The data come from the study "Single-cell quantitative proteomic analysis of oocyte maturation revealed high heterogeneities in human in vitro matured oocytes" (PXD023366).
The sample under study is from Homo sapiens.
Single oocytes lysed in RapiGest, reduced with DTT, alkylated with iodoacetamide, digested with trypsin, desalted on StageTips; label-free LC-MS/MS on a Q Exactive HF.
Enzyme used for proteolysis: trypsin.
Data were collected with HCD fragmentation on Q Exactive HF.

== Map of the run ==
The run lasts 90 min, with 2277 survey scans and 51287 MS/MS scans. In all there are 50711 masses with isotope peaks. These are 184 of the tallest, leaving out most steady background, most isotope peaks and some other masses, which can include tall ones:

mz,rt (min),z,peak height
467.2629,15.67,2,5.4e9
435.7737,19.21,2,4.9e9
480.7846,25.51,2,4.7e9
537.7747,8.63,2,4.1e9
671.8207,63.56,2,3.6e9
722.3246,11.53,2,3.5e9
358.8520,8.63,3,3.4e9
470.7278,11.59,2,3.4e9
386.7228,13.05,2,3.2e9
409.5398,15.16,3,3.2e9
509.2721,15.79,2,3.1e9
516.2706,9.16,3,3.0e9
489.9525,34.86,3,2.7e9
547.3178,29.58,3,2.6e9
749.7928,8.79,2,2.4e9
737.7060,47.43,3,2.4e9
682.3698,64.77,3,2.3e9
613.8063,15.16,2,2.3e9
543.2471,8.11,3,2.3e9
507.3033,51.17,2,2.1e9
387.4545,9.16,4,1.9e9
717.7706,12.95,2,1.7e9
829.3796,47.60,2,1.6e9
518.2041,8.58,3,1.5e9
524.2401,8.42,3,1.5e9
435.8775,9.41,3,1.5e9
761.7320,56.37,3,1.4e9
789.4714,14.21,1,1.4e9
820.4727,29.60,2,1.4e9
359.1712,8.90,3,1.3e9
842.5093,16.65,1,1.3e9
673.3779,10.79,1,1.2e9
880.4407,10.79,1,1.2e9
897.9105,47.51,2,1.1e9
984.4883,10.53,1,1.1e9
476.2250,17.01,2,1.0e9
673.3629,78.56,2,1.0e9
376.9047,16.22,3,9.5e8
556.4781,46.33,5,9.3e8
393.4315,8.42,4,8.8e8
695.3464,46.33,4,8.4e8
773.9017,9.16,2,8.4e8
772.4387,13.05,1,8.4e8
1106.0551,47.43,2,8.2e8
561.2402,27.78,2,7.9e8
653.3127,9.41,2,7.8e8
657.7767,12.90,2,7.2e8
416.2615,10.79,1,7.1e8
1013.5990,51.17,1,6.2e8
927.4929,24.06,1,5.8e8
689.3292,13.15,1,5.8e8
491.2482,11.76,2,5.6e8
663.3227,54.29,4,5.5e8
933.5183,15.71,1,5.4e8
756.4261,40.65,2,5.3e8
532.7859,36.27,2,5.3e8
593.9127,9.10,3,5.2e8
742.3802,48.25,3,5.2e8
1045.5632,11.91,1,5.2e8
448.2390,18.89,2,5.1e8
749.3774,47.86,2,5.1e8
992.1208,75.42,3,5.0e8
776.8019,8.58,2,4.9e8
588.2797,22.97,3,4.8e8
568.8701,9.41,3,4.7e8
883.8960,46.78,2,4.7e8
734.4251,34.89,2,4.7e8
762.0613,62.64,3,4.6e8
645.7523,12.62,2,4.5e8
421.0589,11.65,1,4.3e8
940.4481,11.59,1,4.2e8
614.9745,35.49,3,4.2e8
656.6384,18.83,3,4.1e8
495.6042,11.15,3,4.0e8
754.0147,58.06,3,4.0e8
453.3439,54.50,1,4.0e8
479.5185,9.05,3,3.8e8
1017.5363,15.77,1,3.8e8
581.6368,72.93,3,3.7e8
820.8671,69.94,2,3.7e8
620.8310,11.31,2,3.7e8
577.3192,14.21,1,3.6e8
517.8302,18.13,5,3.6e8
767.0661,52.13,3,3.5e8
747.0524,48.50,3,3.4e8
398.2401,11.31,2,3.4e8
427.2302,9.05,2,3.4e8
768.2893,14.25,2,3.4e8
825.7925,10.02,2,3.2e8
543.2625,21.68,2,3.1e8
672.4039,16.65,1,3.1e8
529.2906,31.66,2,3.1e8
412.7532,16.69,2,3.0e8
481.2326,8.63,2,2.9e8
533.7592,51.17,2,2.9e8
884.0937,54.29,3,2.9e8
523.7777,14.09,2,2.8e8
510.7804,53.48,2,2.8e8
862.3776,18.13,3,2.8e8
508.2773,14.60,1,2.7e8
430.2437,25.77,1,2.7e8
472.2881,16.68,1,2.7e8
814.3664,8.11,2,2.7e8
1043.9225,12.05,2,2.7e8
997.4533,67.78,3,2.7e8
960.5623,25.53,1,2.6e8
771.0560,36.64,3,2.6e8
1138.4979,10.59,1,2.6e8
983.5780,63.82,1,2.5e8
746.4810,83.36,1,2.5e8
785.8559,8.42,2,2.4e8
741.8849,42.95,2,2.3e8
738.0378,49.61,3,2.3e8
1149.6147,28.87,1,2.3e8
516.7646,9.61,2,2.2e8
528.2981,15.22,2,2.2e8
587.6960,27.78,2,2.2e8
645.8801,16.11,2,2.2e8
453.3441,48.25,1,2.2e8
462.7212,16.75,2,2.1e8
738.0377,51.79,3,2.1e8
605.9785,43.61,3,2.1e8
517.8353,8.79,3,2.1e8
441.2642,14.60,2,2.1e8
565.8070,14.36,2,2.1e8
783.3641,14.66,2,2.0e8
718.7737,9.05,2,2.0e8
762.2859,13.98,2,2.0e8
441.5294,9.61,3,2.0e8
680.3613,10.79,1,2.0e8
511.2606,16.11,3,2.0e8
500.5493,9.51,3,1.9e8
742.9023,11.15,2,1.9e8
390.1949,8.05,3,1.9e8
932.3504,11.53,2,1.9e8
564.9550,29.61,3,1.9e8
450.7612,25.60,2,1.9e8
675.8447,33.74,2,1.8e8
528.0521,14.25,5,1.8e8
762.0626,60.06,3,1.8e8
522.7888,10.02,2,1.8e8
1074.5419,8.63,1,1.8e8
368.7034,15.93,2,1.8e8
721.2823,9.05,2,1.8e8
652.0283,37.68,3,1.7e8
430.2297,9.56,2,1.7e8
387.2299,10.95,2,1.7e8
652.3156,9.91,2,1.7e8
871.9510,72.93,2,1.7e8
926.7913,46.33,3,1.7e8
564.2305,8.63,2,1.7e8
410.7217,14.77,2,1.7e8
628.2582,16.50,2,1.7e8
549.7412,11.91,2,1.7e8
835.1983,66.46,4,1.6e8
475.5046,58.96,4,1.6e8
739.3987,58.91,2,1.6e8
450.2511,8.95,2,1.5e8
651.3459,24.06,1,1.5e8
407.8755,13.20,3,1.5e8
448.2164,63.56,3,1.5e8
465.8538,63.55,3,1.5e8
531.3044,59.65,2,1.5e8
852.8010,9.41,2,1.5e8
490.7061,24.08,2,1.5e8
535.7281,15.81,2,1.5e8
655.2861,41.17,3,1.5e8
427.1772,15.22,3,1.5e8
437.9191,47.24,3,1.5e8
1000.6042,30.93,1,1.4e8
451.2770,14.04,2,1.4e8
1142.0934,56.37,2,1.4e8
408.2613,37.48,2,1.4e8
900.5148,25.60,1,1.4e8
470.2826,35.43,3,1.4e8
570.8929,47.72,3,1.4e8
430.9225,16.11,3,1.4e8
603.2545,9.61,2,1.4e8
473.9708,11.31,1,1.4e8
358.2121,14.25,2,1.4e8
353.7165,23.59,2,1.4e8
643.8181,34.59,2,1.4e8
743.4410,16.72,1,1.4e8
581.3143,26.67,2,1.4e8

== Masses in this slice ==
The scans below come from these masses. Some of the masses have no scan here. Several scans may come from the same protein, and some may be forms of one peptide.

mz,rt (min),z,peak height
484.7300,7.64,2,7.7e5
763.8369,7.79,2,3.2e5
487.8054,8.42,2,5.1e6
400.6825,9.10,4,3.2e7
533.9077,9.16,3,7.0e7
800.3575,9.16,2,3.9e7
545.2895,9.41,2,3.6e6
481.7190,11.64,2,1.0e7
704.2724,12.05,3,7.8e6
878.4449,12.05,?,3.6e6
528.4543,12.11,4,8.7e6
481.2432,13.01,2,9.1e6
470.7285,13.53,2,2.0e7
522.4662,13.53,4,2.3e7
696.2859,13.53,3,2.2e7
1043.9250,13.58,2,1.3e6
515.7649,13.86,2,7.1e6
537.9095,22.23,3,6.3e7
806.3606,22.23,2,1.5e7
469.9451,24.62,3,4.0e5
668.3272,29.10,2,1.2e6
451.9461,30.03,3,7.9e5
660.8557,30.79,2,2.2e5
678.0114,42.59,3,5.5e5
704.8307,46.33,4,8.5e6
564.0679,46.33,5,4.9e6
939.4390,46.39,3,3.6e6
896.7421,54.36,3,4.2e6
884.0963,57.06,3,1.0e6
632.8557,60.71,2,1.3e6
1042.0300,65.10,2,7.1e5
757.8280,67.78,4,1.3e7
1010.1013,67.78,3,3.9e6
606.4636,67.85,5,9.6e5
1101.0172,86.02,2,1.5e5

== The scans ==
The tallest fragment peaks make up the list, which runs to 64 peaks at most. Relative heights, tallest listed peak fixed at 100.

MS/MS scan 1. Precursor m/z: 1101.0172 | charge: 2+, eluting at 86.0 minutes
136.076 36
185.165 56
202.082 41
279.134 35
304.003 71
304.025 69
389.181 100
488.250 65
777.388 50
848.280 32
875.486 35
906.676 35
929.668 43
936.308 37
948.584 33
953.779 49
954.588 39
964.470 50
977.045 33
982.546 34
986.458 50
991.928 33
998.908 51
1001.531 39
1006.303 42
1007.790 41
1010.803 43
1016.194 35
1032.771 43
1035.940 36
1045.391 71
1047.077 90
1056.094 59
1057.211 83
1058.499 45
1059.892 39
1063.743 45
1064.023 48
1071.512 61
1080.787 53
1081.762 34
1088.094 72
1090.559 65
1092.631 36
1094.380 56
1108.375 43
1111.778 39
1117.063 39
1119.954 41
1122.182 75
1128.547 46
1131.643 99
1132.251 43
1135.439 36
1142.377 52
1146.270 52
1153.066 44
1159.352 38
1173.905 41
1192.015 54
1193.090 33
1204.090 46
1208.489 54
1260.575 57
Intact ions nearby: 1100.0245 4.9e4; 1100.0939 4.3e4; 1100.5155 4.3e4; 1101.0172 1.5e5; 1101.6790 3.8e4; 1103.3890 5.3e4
Call: no reliable match

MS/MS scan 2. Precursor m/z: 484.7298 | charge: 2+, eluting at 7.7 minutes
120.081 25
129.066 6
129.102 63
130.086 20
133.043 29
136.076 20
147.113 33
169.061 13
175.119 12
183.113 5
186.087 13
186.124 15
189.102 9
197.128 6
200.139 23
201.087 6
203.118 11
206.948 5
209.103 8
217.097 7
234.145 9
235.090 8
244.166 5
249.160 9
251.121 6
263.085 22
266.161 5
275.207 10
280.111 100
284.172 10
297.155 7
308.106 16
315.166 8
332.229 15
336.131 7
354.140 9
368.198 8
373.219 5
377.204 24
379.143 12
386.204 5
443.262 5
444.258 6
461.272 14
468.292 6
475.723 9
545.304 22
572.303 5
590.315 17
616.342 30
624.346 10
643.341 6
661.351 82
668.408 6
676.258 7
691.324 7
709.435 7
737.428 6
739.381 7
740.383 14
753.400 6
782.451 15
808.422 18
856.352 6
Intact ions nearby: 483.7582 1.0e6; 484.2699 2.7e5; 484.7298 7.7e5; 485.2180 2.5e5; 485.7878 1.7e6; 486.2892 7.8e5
Call: C[+57.0215]FAEEGKK
How sure: almost certain, 99%
Alternative assignments: n/a
Ions assigned:
  147.11 y1
  275.21 y2
  332.23 y3
  461.27 y4
  590.32 y5
  661.35 y6
  808.42 y7
  308.11 b2
  379.14 b3
  129.10 y1-H2O
  130.09 y1-NH3
  443.26 y4-H2O
  572.30 y5-H2O
  643.34 y6-H2O
  133.04 a1
  280.11 a2
  475.72 precursor-H2O++
  186.12 int GK
  201.09 int AE
  297.16 int EGK-H2O
  315.17 int EGK
  120.08 F immonium

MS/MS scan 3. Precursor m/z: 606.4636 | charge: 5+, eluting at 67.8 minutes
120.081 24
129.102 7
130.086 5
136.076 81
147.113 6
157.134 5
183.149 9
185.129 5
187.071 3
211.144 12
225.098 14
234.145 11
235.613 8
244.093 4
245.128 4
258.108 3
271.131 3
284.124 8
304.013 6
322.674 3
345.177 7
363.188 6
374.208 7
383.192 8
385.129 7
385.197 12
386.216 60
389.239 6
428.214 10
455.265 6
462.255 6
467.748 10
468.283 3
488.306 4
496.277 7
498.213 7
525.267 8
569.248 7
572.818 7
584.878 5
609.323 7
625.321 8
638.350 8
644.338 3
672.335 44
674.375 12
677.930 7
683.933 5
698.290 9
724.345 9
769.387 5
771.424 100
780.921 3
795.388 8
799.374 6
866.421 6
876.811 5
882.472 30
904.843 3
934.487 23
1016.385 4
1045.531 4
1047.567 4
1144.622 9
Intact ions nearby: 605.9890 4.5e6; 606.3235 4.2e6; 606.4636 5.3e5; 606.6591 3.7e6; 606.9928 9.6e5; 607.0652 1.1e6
Call: SHC[+57.0215]IAEVENDEM[+15.9949]PADLPSLAADFVESK with a calcium ion in place of two protons (+37.947 Da) (unlocalised)
How sure: highly likely, 90%
Alternative assignments: n/a
Ions assigned:
  147.11 y1
  234.15 y2
  363.19 y3
  462.26 y4
  609.32 y5
  724.35 y6
  795.39 y7
  866.42 y8
  225.10 b2
  385.13 b3
  498.21 b4
  569.25 b5
  698.29 b6
  876.81 b15++
  129.10 y1-H2O
  130.09 y1-NH3
  345.18 y3-H2O
  1016.39 b18-H2O++
  258.11 int AAD
  284.12 int PAD
  120.08 F immonium

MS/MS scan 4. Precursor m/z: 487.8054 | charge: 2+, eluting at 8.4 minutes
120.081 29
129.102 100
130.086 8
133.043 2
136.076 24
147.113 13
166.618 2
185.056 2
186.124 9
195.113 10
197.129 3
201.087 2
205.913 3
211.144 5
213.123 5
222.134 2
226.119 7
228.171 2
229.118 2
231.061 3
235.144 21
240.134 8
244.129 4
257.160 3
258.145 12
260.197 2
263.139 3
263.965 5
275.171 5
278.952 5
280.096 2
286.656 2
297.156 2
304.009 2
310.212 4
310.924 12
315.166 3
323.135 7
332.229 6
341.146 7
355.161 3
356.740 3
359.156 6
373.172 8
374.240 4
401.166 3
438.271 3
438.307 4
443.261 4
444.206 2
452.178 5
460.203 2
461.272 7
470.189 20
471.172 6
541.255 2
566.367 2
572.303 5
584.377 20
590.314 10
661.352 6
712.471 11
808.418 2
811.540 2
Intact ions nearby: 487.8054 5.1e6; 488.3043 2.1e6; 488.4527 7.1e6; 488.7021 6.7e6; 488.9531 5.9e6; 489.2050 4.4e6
Call: YVKPLVQK
How sure: almost certain, 99%
Alternative assignments: n/a
Ions assigned:
  147.11 y1
  275.17 y2
  374.24 y3
  584.38 y5
  712.47 y6
  356.74 y6++
  811.54 y7
  263.14 b2
  129.10 y1-H2O
  130.09 y1-NH3
  257.16 y2-H2O
  258.15 y2-NH3
  235.14 a2
  310.21 int PLV
  438.27 int PLVQ
  438.31 int VKPL
  136.08 Y immonium

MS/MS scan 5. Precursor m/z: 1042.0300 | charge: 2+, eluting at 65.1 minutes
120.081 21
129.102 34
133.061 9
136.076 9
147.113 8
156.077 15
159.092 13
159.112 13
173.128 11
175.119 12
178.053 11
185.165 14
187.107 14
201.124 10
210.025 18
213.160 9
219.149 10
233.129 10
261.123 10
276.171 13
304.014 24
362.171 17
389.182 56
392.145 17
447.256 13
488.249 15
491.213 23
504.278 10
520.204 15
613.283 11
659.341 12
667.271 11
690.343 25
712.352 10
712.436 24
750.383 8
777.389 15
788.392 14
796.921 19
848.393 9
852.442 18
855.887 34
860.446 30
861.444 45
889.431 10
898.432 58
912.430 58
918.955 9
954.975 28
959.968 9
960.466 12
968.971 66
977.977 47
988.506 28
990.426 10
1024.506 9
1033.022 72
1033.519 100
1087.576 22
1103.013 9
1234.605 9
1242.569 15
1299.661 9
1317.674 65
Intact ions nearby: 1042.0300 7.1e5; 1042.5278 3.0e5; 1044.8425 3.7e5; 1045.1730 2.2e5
Call: VFDEFKPLVEEPQNLIK + a potassium ion in place of a proton (+37.956 Da) (site open)
How sure: highly likely, 90%
Alternative assignments: n/a
Ions assigned:
  147.11 y1
  712.44 y6
  1317.67 y11
  659.34 y11++
  796.92 y13++
  861.44 y14++
  918.96 y15++
  362.17 b3
  491.21 b4
  1242.57 b10
  855.89 b14++
  912.43 b15++
  968.97 b16++
  129.10 y1-H2O
  1299.66 y11-H2O
  852.44 y14-H2O++
  613.28 b10-NH3++
  959.97 b16-H2O++
  960.47 b16-NH3++
  219.15 a2
  1033.02 precursor-H2O++
  1033.52 precursor-NH3++
  185.17 int LV-CO
  213.16 int LV
  276.17 int FK
  392.15 int FDE
  120.08 F immonium

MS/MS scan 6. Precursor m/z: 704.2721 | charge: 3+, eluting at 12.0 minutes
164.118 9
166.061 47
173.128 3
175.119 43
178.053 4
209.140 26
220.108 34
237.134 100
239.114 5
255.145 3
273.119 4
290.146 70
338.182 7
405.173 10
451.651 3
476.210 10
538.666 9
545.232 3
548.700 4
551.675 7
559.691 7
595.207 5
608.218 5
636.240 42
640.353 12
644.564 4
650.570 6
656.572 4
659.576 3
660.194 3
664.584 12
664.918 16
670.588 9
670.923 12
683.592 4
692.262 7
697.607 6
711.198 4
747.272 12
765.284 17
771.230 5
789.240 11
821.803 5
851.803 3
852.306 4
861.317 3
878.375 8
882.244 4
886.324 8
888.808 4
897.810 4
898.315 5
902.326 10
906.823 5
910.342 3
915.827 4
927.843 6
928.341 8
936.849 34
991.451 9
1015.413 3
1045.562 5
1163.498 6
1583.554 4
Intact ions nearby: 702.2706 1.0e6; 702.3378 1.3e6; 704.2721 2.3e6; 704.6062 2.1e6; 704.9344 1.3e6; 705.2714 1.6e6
Call: VHTEC[+57.0215]C[+57.0215]HGDLLEC[+57.0215]ADDR plus an aluminium ion in place of three protons (+23.958 Da), site not determined
How sure: highly likely, 90%
Alternative assignments: n/a
Ions assigned:
  175.12 y1
  290.15 y2
  405.17 y3
  476.21 y4
  636.24 y5
  765.28 y6
  878.38 y7
  991.45 y8
  237.13 b2
  338.18 b3
  273.12 y2-NH3
  747.27 y6-H2O
  551.68 b9-H2O++
  608.22 b10-H2O++
  902.33 b15-H2O++
  209.14 a2
  239.11 int HT

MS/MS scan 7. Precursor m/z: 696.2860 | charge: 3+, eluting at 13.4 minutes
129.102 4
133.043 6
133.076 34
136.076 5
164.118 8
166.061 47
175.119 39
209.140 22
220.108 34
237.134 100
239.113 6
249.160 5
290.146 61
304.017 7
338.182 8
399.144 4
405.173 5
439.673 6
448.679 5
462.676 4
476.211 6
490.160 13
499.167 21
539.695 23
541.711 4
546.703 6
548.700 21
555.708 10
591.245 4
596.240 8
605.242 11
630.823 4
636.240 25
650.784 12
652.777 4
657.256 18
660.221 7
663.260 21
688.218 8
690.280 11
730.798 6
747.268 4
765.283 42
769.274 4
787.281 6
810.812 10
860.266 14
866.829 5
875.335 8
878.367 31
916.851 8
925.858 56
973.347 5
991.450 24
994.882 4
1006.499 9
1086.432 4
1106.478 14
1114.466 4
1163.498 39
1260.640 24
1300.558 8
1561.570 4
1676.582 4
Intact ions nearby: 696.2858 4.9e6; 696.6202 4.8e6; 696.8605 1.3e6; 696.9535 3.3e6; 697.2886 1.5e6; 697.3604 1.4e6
Compared with scan 6, this peptide measures about 23.96 Da lighter. Shared peaks include scan 6's y1, y2, y3, y4, y5, y6, y7 and y8.
Call: VHTEC[+57.0215]C[+57.0215]HGDLLEC[+57.0215]ADDR
How sure: almost certain, 99%
Alternative assignments: n/a
Ions assigned:
  175.12 y1
  290.15 y2
  405.17 y3
  476.21 y4
  636.24 y5
  765.28 y6
  878.37 y7
  991.45 y8
  1106.48 y9
  1163.50 y10
  1300.56 y11
  650.78 y11++
  730.80 y12++
  810.81 y13++
  875.34 y14++
  925.86 y15++
  663.26 y16+++
  237.13 b2
  338.18 b3
  787.28 b6
  462.68 b7++
  548.70 b9++
  605.24 b10++
  747.27 y6-H2O
  866.83 y14-NH3++
  916.85 y15-H2O++
  769.27 b6-H2O
  539.70 b9-H2O++
  596.24 b10-H2O++
  652.78 b11-H2O++
  209.14 a2
  690.28 precursor-H2O+++
  239.11 int HT
  133.04 C(cam) immonium

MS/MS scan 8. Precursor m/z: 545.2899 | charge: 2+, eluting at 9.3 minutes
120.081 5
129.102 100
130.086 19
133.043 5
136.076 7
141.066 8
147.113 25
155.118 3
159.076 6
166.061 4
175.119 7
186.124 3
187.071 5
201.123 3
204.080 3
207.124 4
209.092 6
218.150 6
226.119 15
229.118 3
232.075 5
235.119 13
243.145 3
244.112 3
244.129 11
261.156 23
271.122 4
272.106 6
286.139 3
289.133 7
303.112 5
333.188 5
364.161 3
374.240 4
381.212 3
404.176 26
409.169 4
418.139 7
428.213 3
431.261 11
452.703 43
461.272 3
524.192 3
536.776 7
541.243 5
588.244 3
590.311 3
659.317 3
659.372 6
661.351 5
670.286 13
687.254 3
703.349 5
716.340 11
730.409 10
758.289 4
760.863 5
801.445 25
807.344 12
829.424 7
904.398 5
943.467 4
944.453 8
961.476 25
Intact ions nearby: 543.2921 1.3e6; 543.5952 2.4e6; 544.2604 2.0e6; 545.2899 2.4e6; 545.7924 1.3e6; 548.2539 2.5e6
Call: KC[+57.0215]AADLGLNK
How sure: almost certain, 99%
Alternative assignments: n/a
Ions assigned:
  147.11 y1
  261.16 y2
  374.24 y3
  431.26 y4
  659.37 y6
  730.41 y7
  801.45 y8
  961.48 y9
  289.13 b2
  659.32 b6
  716.34 b7
  829.42 b8
  943.47 b9
  129.10 y1-H2O
  130.09 y1-NH3
  243.15 y2-H2O
  244.13 y2-NH3
  944.45 y9-NH3
  271.12 b2-H2O
  272.11 b2-NH3
  536.78 precursor-NH3++
  286.14 int DLG
  303.11 int C[+57.0215]AA
  418.14 int C[+57.0215]AAD
  133.04 C(cam) immonium

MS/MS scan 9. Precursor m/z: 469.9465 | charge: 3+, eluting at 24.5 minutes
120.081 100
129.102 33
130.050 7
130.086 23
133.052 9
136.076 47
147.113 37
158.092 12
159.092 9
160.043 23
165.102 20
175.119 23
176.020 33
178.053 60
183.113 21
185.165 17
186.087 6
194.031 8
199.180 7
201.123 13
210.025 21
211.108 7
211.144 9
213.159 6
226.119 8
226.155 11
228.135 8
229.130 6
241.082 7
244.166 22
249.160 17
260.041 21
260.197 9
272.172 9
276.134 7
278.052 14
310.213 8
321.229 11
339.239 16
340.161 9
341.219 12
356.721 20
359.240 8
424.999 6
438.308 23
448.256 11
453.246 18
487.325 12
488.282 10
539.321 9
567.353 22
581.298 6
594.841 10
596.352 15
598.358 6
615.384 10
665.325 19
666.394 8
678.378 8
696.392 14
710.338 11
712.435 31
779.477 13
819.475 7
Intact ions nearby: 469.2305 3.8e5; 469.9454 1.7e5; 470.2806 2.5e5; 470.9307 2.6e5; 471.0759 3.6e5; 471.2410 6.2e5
Compared with scan 5, the neutral mass is about 675.23 Da lighter. Recurring here: that scan's y1 and y6. Shifted by that mass: that scan's b10 to 567.35 (b5 here).
Call: KPLVEEPQNLIK
How sure: almost certain, 99%
Alternative assignments: n/a
Ions assigned:
  147.11 y1
  260.20 y2
  487.33 y4
  244.17 y4++
  615.38 y5
  712.44 y6
  356.72 y6++
  226.16 b2
  339.24 b3
  438.31 b4
  567.35 b5
  696.39 b6
  129.10 y1-H2O
  130.09 y1-NH3
  598.36 y5-NH3
  321.23 b3-H2O
  211.14 b4-NH3++
  678.38 b6-H2O
  310.21 int PLV
  340.16 int PQN
  341.22 int NLI
  453.25 int PQNL

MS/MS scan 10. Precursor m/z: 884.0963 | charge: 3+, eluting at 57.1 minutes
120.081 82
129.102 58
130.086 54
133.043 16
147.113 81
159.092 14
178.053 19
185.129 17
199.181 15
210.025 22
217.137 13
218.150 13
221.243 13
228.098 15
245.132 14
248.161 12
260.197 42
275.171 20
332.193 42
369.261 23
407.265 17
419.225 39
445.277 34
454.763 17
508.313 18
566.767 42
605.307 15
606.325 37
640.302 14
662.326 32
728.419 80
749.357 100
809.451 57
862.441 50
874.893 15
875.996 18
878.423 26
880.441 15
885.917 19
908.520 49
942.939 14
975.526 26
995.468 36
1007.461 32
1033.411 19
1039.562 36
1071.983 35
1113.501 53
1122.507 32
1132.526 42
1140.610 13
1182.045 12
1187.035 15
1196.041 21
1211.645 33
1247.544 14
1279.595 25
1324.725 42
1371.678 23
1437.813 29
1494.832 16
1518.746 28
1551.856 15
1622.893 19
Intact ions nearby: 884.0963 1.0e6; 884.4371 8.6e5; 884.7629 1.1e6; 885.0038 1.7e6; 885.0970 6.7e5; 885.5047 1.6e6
Call: LVRPEVDVMC[+57.0215]TAFHDNEETFLK
How sure: almost certain, 99%
Alternative assignments: n/a
Ions assigned:
  147.11 y1
  260.20 y2
  407.27 y3
  508.31 y4
  880.44 y7
  995.47 y8
  1132.53 y9
  566.77 y9++
  1279.60 y10
  640.30 y10++
  369.26 b3
  809.45 b7
  908.52 b8
  454.76 b8++
  1039.56 b9
  1371.68 b12
  1518.75 b13
  885.92 b15++
  942.94 b16++
  1007.46 b17++
  1071.98 b18++
  1122.51 b19++
  1196.04 b20++
  129.10 y1-H2O
  130.09 y1-NH3
  1113.50 b19-H2O++
  1187.04 b20-H2O++
  878.42 precursor-NH3+++
  120.08 F immonium
  133.04 C(cam) immonium
Likely co-fragmented peptide: ALESPERPFLAILGGAK, 2+, precursor 885.00. Ions: b2 185.13, y2 218.15, y3 275.17, y4 332.19, y5 445.28, b10 1140.61, b11 1211.65, b12 1324.73, b13 1437.81, b14 1494.83, b15 1551.86, b16 1622.89

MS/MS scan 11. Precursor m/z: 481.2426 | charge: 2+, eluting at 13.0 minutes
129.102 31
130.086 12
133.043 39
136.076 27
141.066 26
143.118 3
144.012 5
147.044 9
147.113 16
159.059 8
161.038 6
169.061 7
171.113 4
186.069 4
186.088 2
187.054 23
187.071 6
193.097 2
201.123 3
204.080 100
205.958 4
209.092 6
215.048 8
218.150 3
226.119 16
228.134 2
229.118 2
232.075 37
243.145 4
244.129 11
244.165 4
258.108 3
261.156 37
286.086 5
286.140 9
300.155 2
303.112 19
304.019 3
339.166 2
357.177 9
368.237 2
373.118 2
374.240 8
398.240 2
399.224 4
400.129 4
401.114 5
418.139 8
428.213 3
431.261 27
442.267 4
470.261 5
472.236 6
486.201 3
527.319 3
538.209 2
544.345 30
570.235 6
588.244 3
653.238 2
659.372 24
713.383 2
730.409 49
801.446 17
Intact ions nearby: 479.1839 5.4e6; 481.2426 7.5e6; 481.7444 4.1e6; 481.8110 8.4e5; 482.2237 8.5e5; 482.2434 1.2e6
Relative to scan 8, this peptide measures about 128.09 Da lighter. Recurring here: that scan's y1, y2, y3, y4, y6, y7 and y8. Moved by the same mass: scan 8's b7 to 588.24 (b6 here).
Call: C[+57.0215]AADLGLNK
How sure: almost certain, 99%
Alternative assignments: n/a
Ions assigned:
  147.11 y1
  261.16 y2
  374.24 y3
  431.26 y4
  544.35 y5
  659.37 y6
  730.41 y7
  801.45 y8
  232.08 b2
  303.11 b3
  418.14 b4
  588.24 b6
  129.10 y1-H2O
  130.09 y1-NH3
  243.15 y2-H2O
  244.13 y2-NH3
  527.32 y5-NH3
  713.38 y7-NH3
  400.13 b4-H2O
  570.24 b6-H2O
  133.04 a1
  204.08 a2
  472.24 precursor-H2O++
  143.12 int LG-CO
  171.11 int LG
  187.07 int AD
  201.12 int DL-CO
  228.13 int LN
  229.12 int DL
  258.11 int AAD
  286.14 int DLG
  300.16 int ADL
  357.18 int ADLG
  398.24 int LGLN
  399.22 int DLGL

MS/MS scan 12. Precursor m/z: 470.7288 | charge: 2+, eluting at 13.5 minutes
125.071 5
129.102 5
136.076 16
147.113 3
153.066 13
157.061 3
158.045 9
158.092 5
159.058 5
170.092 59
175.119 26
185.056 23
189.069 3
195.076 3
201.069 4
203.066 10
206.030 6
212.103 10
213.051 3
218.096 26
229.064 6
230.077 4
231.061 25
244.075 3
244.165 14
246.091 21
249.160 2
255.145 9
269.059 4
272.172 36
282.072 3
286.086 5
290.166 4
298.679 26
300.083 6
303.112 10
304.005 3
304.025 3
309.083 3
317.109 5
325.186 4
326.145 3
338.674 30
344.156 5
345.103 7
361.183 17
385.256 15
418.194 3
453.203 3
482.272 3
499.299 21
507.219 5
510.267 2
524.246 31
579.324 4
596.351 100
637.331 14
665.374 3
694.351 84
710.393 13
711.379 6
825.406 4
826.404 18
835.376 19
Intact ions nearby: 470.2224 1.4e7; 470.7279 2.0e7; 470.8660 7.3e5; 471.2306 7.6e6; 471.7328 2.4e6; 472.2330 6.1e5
Call: DDNPNLPR
How sure: almost certain, 99%
Alternative assignments: n/a
Ions assigned:
  175.12 y1
  272.17 y2
  385.26 y3
  499.30 y4
  596.35 y5
  298.68 y5++
  710.39 y6
  231.06 b2
  345.10 b3
  158.09 y1-NH3
  255.15 y2-NH3
  482.27 y4-NH3
  579.32 y5-NH3
  290.17 y5-NH3++
  213.05 b2-H2O
  203.07 a2
  317.11 a3
  325.19 int PNL
  326.15 int NPN

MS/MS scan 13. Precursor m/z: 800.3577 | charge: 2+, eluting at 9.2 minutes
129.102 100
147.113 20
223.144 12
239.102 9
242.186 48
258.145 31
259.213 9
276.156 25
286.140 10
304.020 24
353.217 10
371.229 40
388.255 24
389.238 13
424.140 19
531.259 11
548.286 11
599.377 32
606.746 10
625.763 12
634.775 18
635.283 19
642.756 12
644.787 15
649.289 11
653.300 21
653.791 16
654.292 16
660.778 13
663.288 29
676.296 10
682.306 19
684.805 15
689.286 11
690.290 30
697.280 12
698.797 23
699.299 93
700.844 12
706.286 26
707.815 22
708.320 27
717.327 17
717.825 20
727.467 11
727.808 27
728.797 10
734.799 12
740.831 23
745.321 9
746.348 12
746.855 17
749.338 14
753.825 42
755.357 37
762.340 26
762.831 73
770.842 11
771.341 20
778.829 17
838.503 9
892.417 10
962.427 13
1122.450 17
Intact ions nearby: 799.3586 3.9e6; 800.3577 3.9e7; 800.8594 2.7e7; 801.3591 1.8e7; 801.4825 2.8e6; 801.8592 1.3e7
Call: LKEC[+57.0215]C[+57.0215]EKPLLEK plus an iron(III) ion in place of three protons (+52.911 Da), site not determined
How sure: highly likely, 90%
Alternative assignments: n/a
Ions assigned:
  147.11 y1
  276.16 y2
  389.24 y3
  599.38 y5
  727.47 y6
  242.19 b2
  424.14 b3
  129.10 y1-H2O
  258.15 y2-H2O
  371.23 y3-H2O
  838.50 y7-H2O

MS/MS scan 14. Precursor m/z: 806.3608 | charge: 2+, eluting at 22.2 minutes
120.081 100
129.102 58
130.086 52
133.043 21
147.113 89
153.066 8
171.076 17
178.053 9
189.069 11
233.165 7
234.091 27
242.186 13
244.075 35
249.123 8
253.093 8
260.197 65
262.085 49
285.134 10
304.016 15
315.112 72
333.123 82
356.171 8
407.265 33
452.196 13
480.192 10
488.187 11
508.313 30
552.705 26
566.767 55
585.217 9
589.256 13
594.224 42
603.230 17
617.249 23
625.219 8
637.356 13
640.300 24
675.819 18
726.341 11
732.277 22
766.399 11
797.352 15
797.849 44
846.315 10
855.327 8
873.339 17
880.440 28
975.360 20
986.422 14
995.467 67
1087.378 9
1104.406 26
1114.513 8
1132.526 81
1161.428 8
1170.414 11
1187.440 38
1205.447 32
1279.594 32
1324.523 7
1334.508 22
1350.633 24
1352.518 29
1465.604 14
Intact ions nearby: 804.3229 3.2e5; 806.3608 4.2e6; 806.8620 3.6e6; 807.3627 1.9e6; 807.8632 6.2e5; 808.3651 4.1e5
Against scan 10, the neutral mass is about 1038.56 Da lighter. The peaks in common include scan 10's y3, y4, y7, y8, y9, y9++, y10 and y10++. Shifted by that mass, divided by the ion's charge: scan 10's b12 to 333.12 (b3 here), b13 to 480.19 (b4 here), b17++ to 488.19 (b8++ here), b18++ to 552.71 (b9++ here), b19++ to 603.23 (b10++ here).
Call: C[+57.0215]TAFHDNEETFLK
How sure: almost certain, 99%
Alternative assignments: n/a
Ions assigned:
  147.11 y1
  260.20 y2
  407.27 y3
  508.31 y4
  637.36 y5
  766.40 y6
  880.44 y7
  995.47 y8
  1132.53 y9
  566.77 y9++
  1279.59 y10
  640.30 y10++
  1350.63 y11
  675.82 y11++
  726.34 y12++
  262.09 b2
  333.12 b3
  480.19 b4
  617.25 b5
  732.28 b6
  846.32 b7
  975.36 b8
  488.19 b8++
  1104.41 b9
  552.71 b9++
  1205.45 b10
  603.23 b10++
  1352.52 b11
  1465.60 b12
  129.10 y1-H2O
  130.09 y1-NH3
  242.19 y2-H2O
  1114.51 y9-H2O
  244.08 b2-H2O
  315.11 b3-H2O
  1087.38 b9-NH3
  1187.44 b10-H2O
  594.22 b10-H2O++
  1334.51 b11-H2O
  133.04 a1
  234.09 a2
  452.20 a4
  589.26 a5
  1324.52 a11
  797.35 precursor-H2O++
  797.85 precursor-NH3++
  249.12 int TF
  253.09 int HD
  285.13 int FH
  356.17 int AFH
  120.08 F immonium

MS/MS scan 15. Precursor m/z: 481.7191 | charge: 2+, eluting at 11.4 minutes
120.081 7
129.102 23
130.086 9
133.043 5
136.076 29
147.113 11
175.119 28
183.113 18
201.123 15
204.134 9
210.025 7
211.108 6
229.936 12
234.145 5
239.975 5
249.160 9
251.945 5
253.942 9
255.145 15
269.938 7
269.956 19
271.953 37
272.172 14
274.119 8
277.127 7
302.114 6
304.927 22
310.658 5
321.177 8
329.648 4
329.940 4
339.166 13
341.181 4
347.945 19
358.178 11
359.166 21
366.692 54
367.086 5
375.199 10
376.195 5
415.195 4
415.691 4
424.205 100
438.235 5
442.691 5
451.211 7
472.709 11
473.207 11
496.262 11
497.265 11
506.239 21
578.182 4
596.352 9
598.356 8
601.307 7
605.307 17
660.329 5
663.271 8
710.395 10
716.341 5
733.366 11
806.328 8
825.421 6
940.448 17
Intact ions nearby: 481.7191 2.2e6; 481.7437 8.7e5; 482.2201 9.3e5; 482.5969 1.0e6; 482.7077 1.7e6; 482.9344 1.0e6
Call: DDNPNLPR with a sodium ion in place of a proton (+21.982 Da); the site is not settled
How sure: about even, 40%
Alternative assignments: another sequence or form, about even, 60%
Ions assigned:
  175.12 y1
  272.17 y2
  596.35 y5
  710.40 y6
  825.42 y7
  367.09 b3
  578.18 b5
  255.15 y2-NH3
  472.71 precursor-H2O++
  473.21 precursor-NH3++

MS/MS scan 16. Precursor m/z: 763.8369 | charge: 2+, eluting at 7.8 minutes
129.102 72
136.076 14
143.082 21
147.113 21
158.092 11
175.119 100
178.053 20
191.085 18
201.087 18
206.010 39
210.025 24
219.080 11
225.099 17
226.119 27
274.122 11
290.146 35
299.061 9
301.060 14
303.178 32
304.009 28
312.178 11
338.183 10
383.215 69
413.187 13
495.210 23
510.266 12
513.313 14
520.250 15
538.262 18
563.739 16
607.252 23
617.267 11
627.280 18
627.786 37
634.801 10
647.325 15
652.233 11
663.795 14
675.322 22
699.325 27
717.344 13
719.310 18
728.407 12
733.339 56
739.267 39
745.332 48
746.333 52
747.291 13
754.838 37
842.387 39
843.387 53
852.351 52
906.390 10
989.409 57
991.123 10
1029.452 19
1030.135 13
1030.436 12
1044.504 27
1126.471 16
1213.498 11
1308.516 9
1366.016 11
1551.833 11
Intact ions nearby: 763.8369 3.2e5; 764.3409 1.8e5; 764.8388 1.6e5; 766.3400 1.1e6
Call: AEISHHISSC[+57.0215]DDR
How sure: almost certain, 99%
Alternative assignments: n/a
Ions assigned:
  175.12 y1
  290.15 y2
  652.23 y5
  739.27 y6
  852.35 y7
  989.41 y8
  495.21 y8++
  1126.47 y9
  563.74 y9++
  1213.50 y10
  607.25 y10++
  663.80 y11++
  201.09 b2
  538.26 b5
  675.32 b6
  158.09 y1-NH3
  719.31 y12-H2O++
  520.25 b5-H2O
  510.27 a5
  647.33 a6
  754.84 precursor-H2O++
  338.18 int ISH

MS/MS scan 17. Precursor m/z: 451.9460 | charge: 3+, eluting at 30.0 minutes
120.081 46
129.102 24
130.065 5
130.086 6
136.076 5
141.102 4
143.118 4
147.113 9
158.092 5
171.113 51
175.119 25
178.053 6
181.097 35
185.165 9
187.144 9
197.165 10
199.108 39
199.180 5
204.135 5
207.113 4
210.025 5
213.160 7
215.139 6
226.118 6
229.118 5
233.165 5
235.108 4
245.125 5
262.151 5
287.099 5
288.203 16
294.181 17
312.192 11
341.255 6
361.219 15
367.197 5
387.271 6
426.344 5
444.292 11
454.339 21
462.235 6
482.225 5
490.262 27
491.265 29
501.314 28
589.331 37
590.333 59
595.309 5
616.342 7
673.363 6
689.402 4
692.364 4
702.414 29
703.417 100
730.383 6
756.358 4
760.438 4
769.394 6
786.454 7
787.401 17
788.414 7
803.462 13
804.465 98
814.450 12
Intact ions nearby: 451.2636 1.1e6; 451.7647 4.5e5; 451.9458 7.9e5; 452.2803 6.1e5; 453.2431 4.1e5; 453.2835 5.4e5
Call: KVLIIGGGDGGVLR
How sure: almost certain, 99%
Alternative assignments: n/a
Ions assigned:
  175.12 y1
  288.20 y2
  387.27 y3
  444.29 y4
  501.31 y5
  616.34 y6
  673.36 y7
  730.38 y8
  787.40 y9
  341.26 b3
  454.34 b4
  158.09 y1-NH3
  769.39 y9-H2O
  426.34 a4

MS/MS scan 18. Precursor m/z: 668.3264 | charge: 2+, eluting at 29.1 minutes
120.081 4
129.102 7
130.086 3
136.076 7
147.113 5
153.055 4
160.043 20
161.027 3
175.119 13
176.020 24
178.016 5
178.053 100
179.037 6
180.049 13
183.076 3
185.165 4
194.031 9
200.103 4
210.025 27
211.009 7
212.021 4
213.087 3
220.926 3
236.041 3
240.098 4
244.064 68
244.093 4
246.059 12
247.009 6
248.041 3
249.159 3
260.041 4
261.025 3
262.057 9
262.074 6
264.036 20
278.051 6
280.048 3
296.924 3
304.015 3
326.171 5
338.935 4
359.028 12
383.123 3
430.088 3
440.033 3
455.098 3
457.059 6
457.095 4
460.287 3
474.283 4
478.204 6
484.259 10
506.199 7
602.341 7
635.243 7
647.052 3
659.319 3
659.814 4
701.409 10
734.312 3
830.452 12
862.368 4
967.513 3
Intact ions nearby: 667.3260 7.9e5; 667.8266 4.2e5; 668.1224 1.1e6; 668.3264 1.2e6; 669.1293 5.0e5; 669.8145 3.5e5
Call: [-17.0265]-QQEHEVQWLR
How sure: almost certain, 99%
Alternative assignments: n/a
Ions assigned:
  175.12 y1
  474.28 y3
  602.34 y4
  701.41 y5
  830.45 y6
  967.51 y7
  484.26 y7++
  240.10 b2
  506.20 b4
  635.24 b5
  734.31 b6
  862.37 b7
  478.20 a4
  659.32 precursor-H2O++
  659.81 precursor-NH3++

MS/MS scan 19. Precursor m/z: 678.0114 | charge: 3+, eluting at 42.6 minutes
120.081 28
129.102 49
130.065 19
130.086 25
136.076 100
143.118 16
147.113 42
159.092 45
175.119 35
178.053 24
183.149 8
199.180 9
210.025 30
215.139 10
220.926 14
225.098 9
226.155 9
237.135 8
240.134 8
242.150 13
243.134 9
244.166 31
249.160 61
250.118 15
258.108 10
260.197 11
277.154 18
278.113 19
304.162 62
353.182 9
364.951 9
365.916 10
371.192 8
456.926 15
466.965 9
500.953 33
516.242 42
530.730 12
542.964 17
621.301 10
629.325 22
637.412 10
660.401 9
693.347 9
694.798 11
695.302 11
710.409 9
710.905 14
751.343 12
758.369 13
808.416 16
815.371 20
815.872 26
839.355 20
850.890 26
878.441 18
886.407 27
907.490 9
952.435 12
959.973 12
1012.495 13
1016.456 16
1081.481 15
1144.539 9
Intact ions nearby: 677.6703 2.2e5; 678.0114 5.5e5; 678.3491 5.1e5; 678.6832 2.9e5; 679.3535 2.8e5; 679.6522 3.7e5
Call: LYEQLLQKEEELPDER
How sure: almost certain, 99%
Alternative assignments: n/a
Ions assigned:
  175.12 y1
  304.16 y2
  516.24 y4
  629.33 y5
  758.37 y6
  1016.46 y8
  1144.54 y9
  693.35 y11++
  878.44 y14++
  959.97 y15++
  277.15 b2
  249.16 a2
  353.18 int EQL-H2O
  371.19 int EQL
  136.08 Y immonium

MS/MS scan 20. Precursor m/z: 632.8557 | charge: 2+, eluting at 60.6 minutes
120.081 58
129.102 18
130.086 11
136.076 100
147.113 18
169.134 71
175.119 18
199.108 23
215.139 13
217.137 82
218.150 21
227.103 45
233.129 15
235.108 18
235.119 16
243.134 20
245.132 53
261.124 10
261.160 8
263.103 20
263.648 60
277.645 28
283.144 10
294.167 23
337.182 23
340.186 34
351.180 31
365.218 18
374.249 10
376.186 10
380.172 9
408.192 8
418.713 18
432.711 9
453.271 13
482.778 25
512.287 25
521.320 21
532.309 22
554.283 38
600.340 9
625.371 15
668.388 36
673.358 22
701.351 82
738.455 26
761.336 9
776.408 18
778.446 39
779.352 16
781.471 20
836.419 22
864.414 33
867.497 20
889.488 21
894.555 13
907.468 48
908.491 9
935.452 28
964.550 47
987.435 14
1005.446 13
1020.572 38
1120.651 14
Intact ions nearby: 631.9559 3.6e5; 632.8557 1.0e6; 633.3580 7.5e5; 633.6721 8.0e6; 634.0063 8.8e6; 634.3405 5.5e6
Call: LMLEFVSNIAK
How sure: almost certain, 99%
Alternative assignments: n/a
Ions assigned:
  147.11 y1
  218.15 y2
  532.31 y5
  778.45 y7
  1020.57 y9
  245.13 b2
  129.10 y1-H2O
  130.09 y1-NH3
  217.14 a2
  376.19 int EFV
  120.08 F immonium

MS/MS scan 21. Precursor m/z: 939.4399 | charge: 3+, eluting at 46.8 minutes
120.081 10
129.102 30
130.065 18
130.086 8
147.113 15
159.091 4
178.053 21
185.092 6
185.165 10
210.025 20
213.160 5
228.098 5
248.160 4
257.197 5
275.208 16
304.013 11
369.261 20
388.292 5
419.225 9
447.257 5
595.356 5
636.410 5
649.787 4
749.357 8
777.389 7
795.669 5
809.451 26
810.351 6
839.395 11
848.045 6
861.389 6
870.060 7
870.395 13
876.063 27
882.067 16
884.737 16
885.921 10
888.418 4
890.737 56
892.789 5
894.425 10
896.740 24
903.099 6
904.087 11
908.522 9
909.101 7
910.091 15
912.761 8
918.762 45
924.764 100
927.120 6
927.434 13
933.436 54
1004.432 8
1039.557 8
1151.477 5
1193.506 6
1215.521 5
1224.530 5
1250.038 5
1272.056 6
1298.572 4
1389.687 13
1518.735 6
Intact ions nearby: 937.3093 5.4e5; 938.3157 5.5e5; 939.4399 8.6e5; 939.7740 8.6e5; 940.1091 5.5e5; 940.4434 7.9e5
Compared with scan 10, the neutral mass is about 166.03 Da heavier. Recurring here: scan 10's b3, b7, b8, b9, b13 and y1. Shifted by that mass, divided by the ion's charge: scan 10's y9 to 1298.57 (y10 here), y9++ to 649.79 (y10++ here).
Call: LVRPEVDVMC[+57.0215]TAFHDNEETFLKK and a calcium ion in place of two protons (+37.947 Da), position not fixed by the fragments
How sure: highly likely, 90%
Alternative assignments: n/a
Ions assigned:
  147.11 y1
  275.21 y2
  388.29 y3
  636.41 y5
  1298.57 y10
  649.79 y10++
  1004.43 y16++
  1224.53 y20++
  213.16 b2
  369.26 b3
  595.36 b5
  809.45 b7
  908.52 b8
  1039.56 b9
  1518.74 b13
  129.10 y1-H2O
  130.09 y1-NH3
  257.20 y2-H2O
  1215.52 y20-H2O++
  185.17 a2
  933.44 precursor-H2O+++
  120.08 F immonium

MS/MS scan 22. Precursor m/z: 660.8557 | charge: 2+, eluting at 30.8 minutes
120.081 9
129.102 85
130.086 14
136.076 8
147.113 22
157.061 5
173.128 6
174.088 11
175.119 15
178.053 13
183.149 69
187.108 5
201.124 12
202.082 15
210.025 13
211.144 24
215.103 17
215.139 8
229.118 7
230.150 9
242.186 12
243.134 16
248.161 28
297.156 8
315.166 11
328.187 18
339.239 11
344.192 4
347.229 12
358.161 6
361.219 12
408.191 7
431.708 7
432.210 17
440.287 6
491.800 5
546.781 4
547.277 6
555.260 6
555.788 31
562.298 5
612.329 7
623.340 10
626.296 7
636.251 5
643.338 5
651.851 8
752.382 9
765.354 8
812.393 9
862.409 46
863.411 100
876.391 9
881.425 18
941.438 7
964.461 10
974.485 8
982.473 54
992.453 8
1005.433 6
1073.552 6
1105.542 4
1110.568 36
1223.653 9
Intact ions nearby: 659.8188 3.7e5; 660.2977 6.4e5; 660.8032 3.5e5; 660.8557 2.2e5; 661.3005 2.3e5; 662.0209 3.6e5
Call: PLKTEEFEVTK
How sure: almost certain, 99%
Alternative assignments: n/a
Ions assigned:
  147.11 y1
  248.16 y2
  347.23 y3
  623.34 y5
  752.38 y6
  881.43 y7
  982.47 y8
  1110.57 y9
  555.79 y9++
  1223.65 y10
  612.33 y10++
  211.14 b2
  339.24 b3
  440.29 b4
  974.49 b8
  1073.55 b9
  129.10 y1-H2O
  130.09 y1-NH3
  230.15 y2-H2O
  863.41 y7-H2O
  432.21 y7-H2O++
  964.46 y8-H2O
  546.78 y9-H2O++
  547.28 y9-NH3++
  183.15 a2
  651.85 precursor-H2O++
  173.13 int VT-CO
  201.12 int VT
  229.12 int EV
  242.19 int LK
  120.08 F immonium

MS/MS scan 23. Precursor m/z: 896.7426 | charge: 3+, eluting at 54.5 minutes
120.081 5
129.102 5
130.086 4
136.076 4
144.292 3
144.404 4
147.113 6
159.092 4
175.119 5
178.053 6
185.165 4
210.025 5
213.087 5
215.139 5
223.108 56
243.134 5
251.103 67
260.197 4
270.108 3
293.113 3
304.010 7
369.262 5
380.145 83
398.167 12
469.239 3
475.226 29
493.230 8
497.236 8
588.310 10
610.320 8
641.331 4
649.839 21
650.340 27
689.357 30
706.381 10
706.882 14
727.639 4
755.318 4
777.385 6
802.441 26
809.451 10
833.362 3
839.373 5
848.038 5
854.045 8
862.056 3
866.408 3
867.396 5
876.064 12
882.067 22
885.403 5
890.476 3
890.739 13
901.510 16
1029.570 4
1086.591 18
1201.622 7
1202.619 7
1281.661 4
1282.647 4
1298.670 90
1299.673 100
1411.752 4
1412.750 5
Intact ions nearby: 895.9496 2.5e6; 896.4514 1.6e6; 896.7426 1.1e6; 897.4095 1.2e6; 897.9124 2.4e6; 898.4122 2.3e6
Call: LVRPEVDVMC[+57.0215]TAFHDNEETFLK, carrying a calcium ion in place of two protons (+37.947 Da) at an undetermined site
How sure: about even, 40%
Alternative assignments: another sequence or form, about even, 60%
Ions assigned:
  147.11 y1
  260.20 y2
  369.26 b3
  809.45 b7
  129.10 y1-H2O
  130.09 y1-NH3
  1282.65 b11-H2O
  185.17 a2
  890.74 precursor-H2O+++
  120.08 F immonium

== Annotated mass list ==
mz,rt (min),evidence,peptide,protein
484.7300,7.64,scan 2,C[+57.0215]FAEEGKK,ALB
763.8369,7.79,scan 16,AEISHHISSC[+57.0215]DDR,GTSF1
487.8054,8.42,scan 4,YVKPLVQK,COCH
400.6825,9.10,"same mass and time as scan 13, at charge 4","LKEC[+57.0215]C[+57.0215]EKPLLEK and an iron(III) ion in place of three protons (+52.911 Da), position not fixed by the fragments",ALB
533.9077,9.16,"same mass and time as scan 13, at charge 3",LKEC[+57.0215]C[+57.0215]EKPLLEK + an iron(III) ion in place of three protons (+52.911 Da) (site open),ALB
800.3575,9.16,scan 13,LKEC[+57.0215]C[+57.0215]EKPLLEK with an iron(III) ion in place of three protons (+52.911 Da) (unlocalised),ALB
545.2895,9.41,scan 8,KC[+57.0215]AADLGLNK,HINT1
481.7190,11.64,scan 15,DDNPNLPR with a sodium ion in place of a proton (+21.982 Da); the site is not settled (only a guess),"ALB, if the peptide is right"
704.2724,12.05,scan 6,"VHTEC[+57.0215]C[+57.0215]HGDLLEC[+57.0215]ADDR, carrying an aluminium ion in place of three protons (+23.958 Da) at an undetermined site",ALB
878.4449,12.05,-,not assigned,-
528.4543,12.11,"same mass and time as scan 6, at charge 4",VHTEC[+57.0215]C[+57.0215]HGDLLEC[+57.0215]ADDR + an aluminium ion in place of three protons (+23.958 Da) (site open),ALB
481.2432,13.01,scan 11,C[+57.0215]AADLGLNK,HINT1
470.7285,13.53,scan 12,DDNPNLPR,ALB
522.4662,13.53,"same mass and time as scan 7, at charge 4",VHTEC[+57.0215]C[+57.0215]HGDLLEC[+57.0215]ADDR,ALB
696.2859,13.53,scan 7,VHTEC[+57.0215]C[+57.0215]HGDLLEC[+57.0215]ADDR,ALB
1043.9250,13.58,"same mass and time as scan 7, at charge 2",VHTEC[+57.0215]C[+57.0215]HGDLLEC[+57.0215]ADDR,ALB
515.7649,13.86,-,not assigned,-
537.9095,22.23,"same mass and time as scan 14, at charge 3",C[+57.0215]TAFHDNEETFLK,ALB
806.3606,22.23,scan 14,C[+57.0215]TAFHDNEETFLK,ALB
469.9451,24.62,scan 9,KPLVEEPQNLIK,ALB
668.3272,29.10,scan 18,[-17.0265]-QQEHEVQWLR,TRAF2
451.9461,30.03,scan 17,KVLIIGGGDGGVLR,SRM
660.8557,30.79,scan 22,PLKTEEFEVTK,MYDGF
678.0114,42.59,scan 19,LYEQLLQKEEELPDER,DDHD1
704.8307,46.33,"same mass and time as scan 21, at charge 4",LVRPEVDVMC[+57.0215]TAFHDNEETFLKK with a calcium ion in place of two protons (+37.947 Da); the site is not settled,ALB
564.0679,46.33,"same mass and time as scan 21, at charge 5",LVRPEVDVMC[+57.0215]TAFHDNEETFLKK + a calcium ion in place of two protons (+37.947 Da) (site open),ALB
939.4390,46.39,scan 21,"LVRPEVDVMC[+57.0215]TAFHDNEETFLKK, carrying a calcium ion in place of two protons (+37.947 Da) at an undetermined site",ALB
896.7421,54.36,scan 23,LVRPEVDVMC[+57.0215]TAFHDNEETFLK with a calcium ion in place of two protons (+37.947 Da) (unlocalised) (only a guess),"ALB, if the peptide is right"
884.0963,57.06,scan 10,LVRPEVDVMC[+57.0215]TAFHDNEETFLK,ALB
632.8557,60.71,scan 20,LMLEFVSNIAK,COCH
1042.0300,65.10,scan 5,VFDEFKPLVEEPQNLIK with a potassium ion in place of a proton (+37.956 Da); the site is not settled,ALB
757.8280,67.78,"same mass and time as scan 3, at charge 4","SHC[+57.0215]IAEVENDEM[+15.9949]PADLPSLAADFVESK plus a calcium ion in place of two protons (+37.947 Da), site not determined",ALB
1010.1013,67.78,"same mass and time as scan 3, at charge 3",SHC[+57.0215]IAEVENDEM[+15.9949]PADLPSLAADFVESK + a calcium ion in place of two protons (+37.947 Da) (site open),ALB
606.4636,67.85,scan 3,SHC[+57.0215]IAEVENDEM[+15.9949]PADLPSLAADFVESK + a calcium ion in place of two protons (+37.947 Da) (site open),ALB
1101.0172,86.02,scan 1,not assigned,-

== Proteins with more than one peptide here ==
- Scans 2, 3, 5, 6, 7, 9, 10, 12, 13, 14 and 21: 10 peptides of Albumin (ALB, P02768). These scans cover residues 131-161, 265-281, 299-337, 397-413 and 591-598 of its 609 residues. Scans 15 and 23 may belong here too.
- Scans 4 and 20: 2 peptides of Cochlin (COCH, O43405). These scans cover residues 342-349 and 385-395 of its 550 residues.
- Scans 8 and 11: 2 peptides of Adenosine 5'-monophosphoramidase HINT1 (HINT1, P49773). These scans cover residues 83-92 of its 126 residues.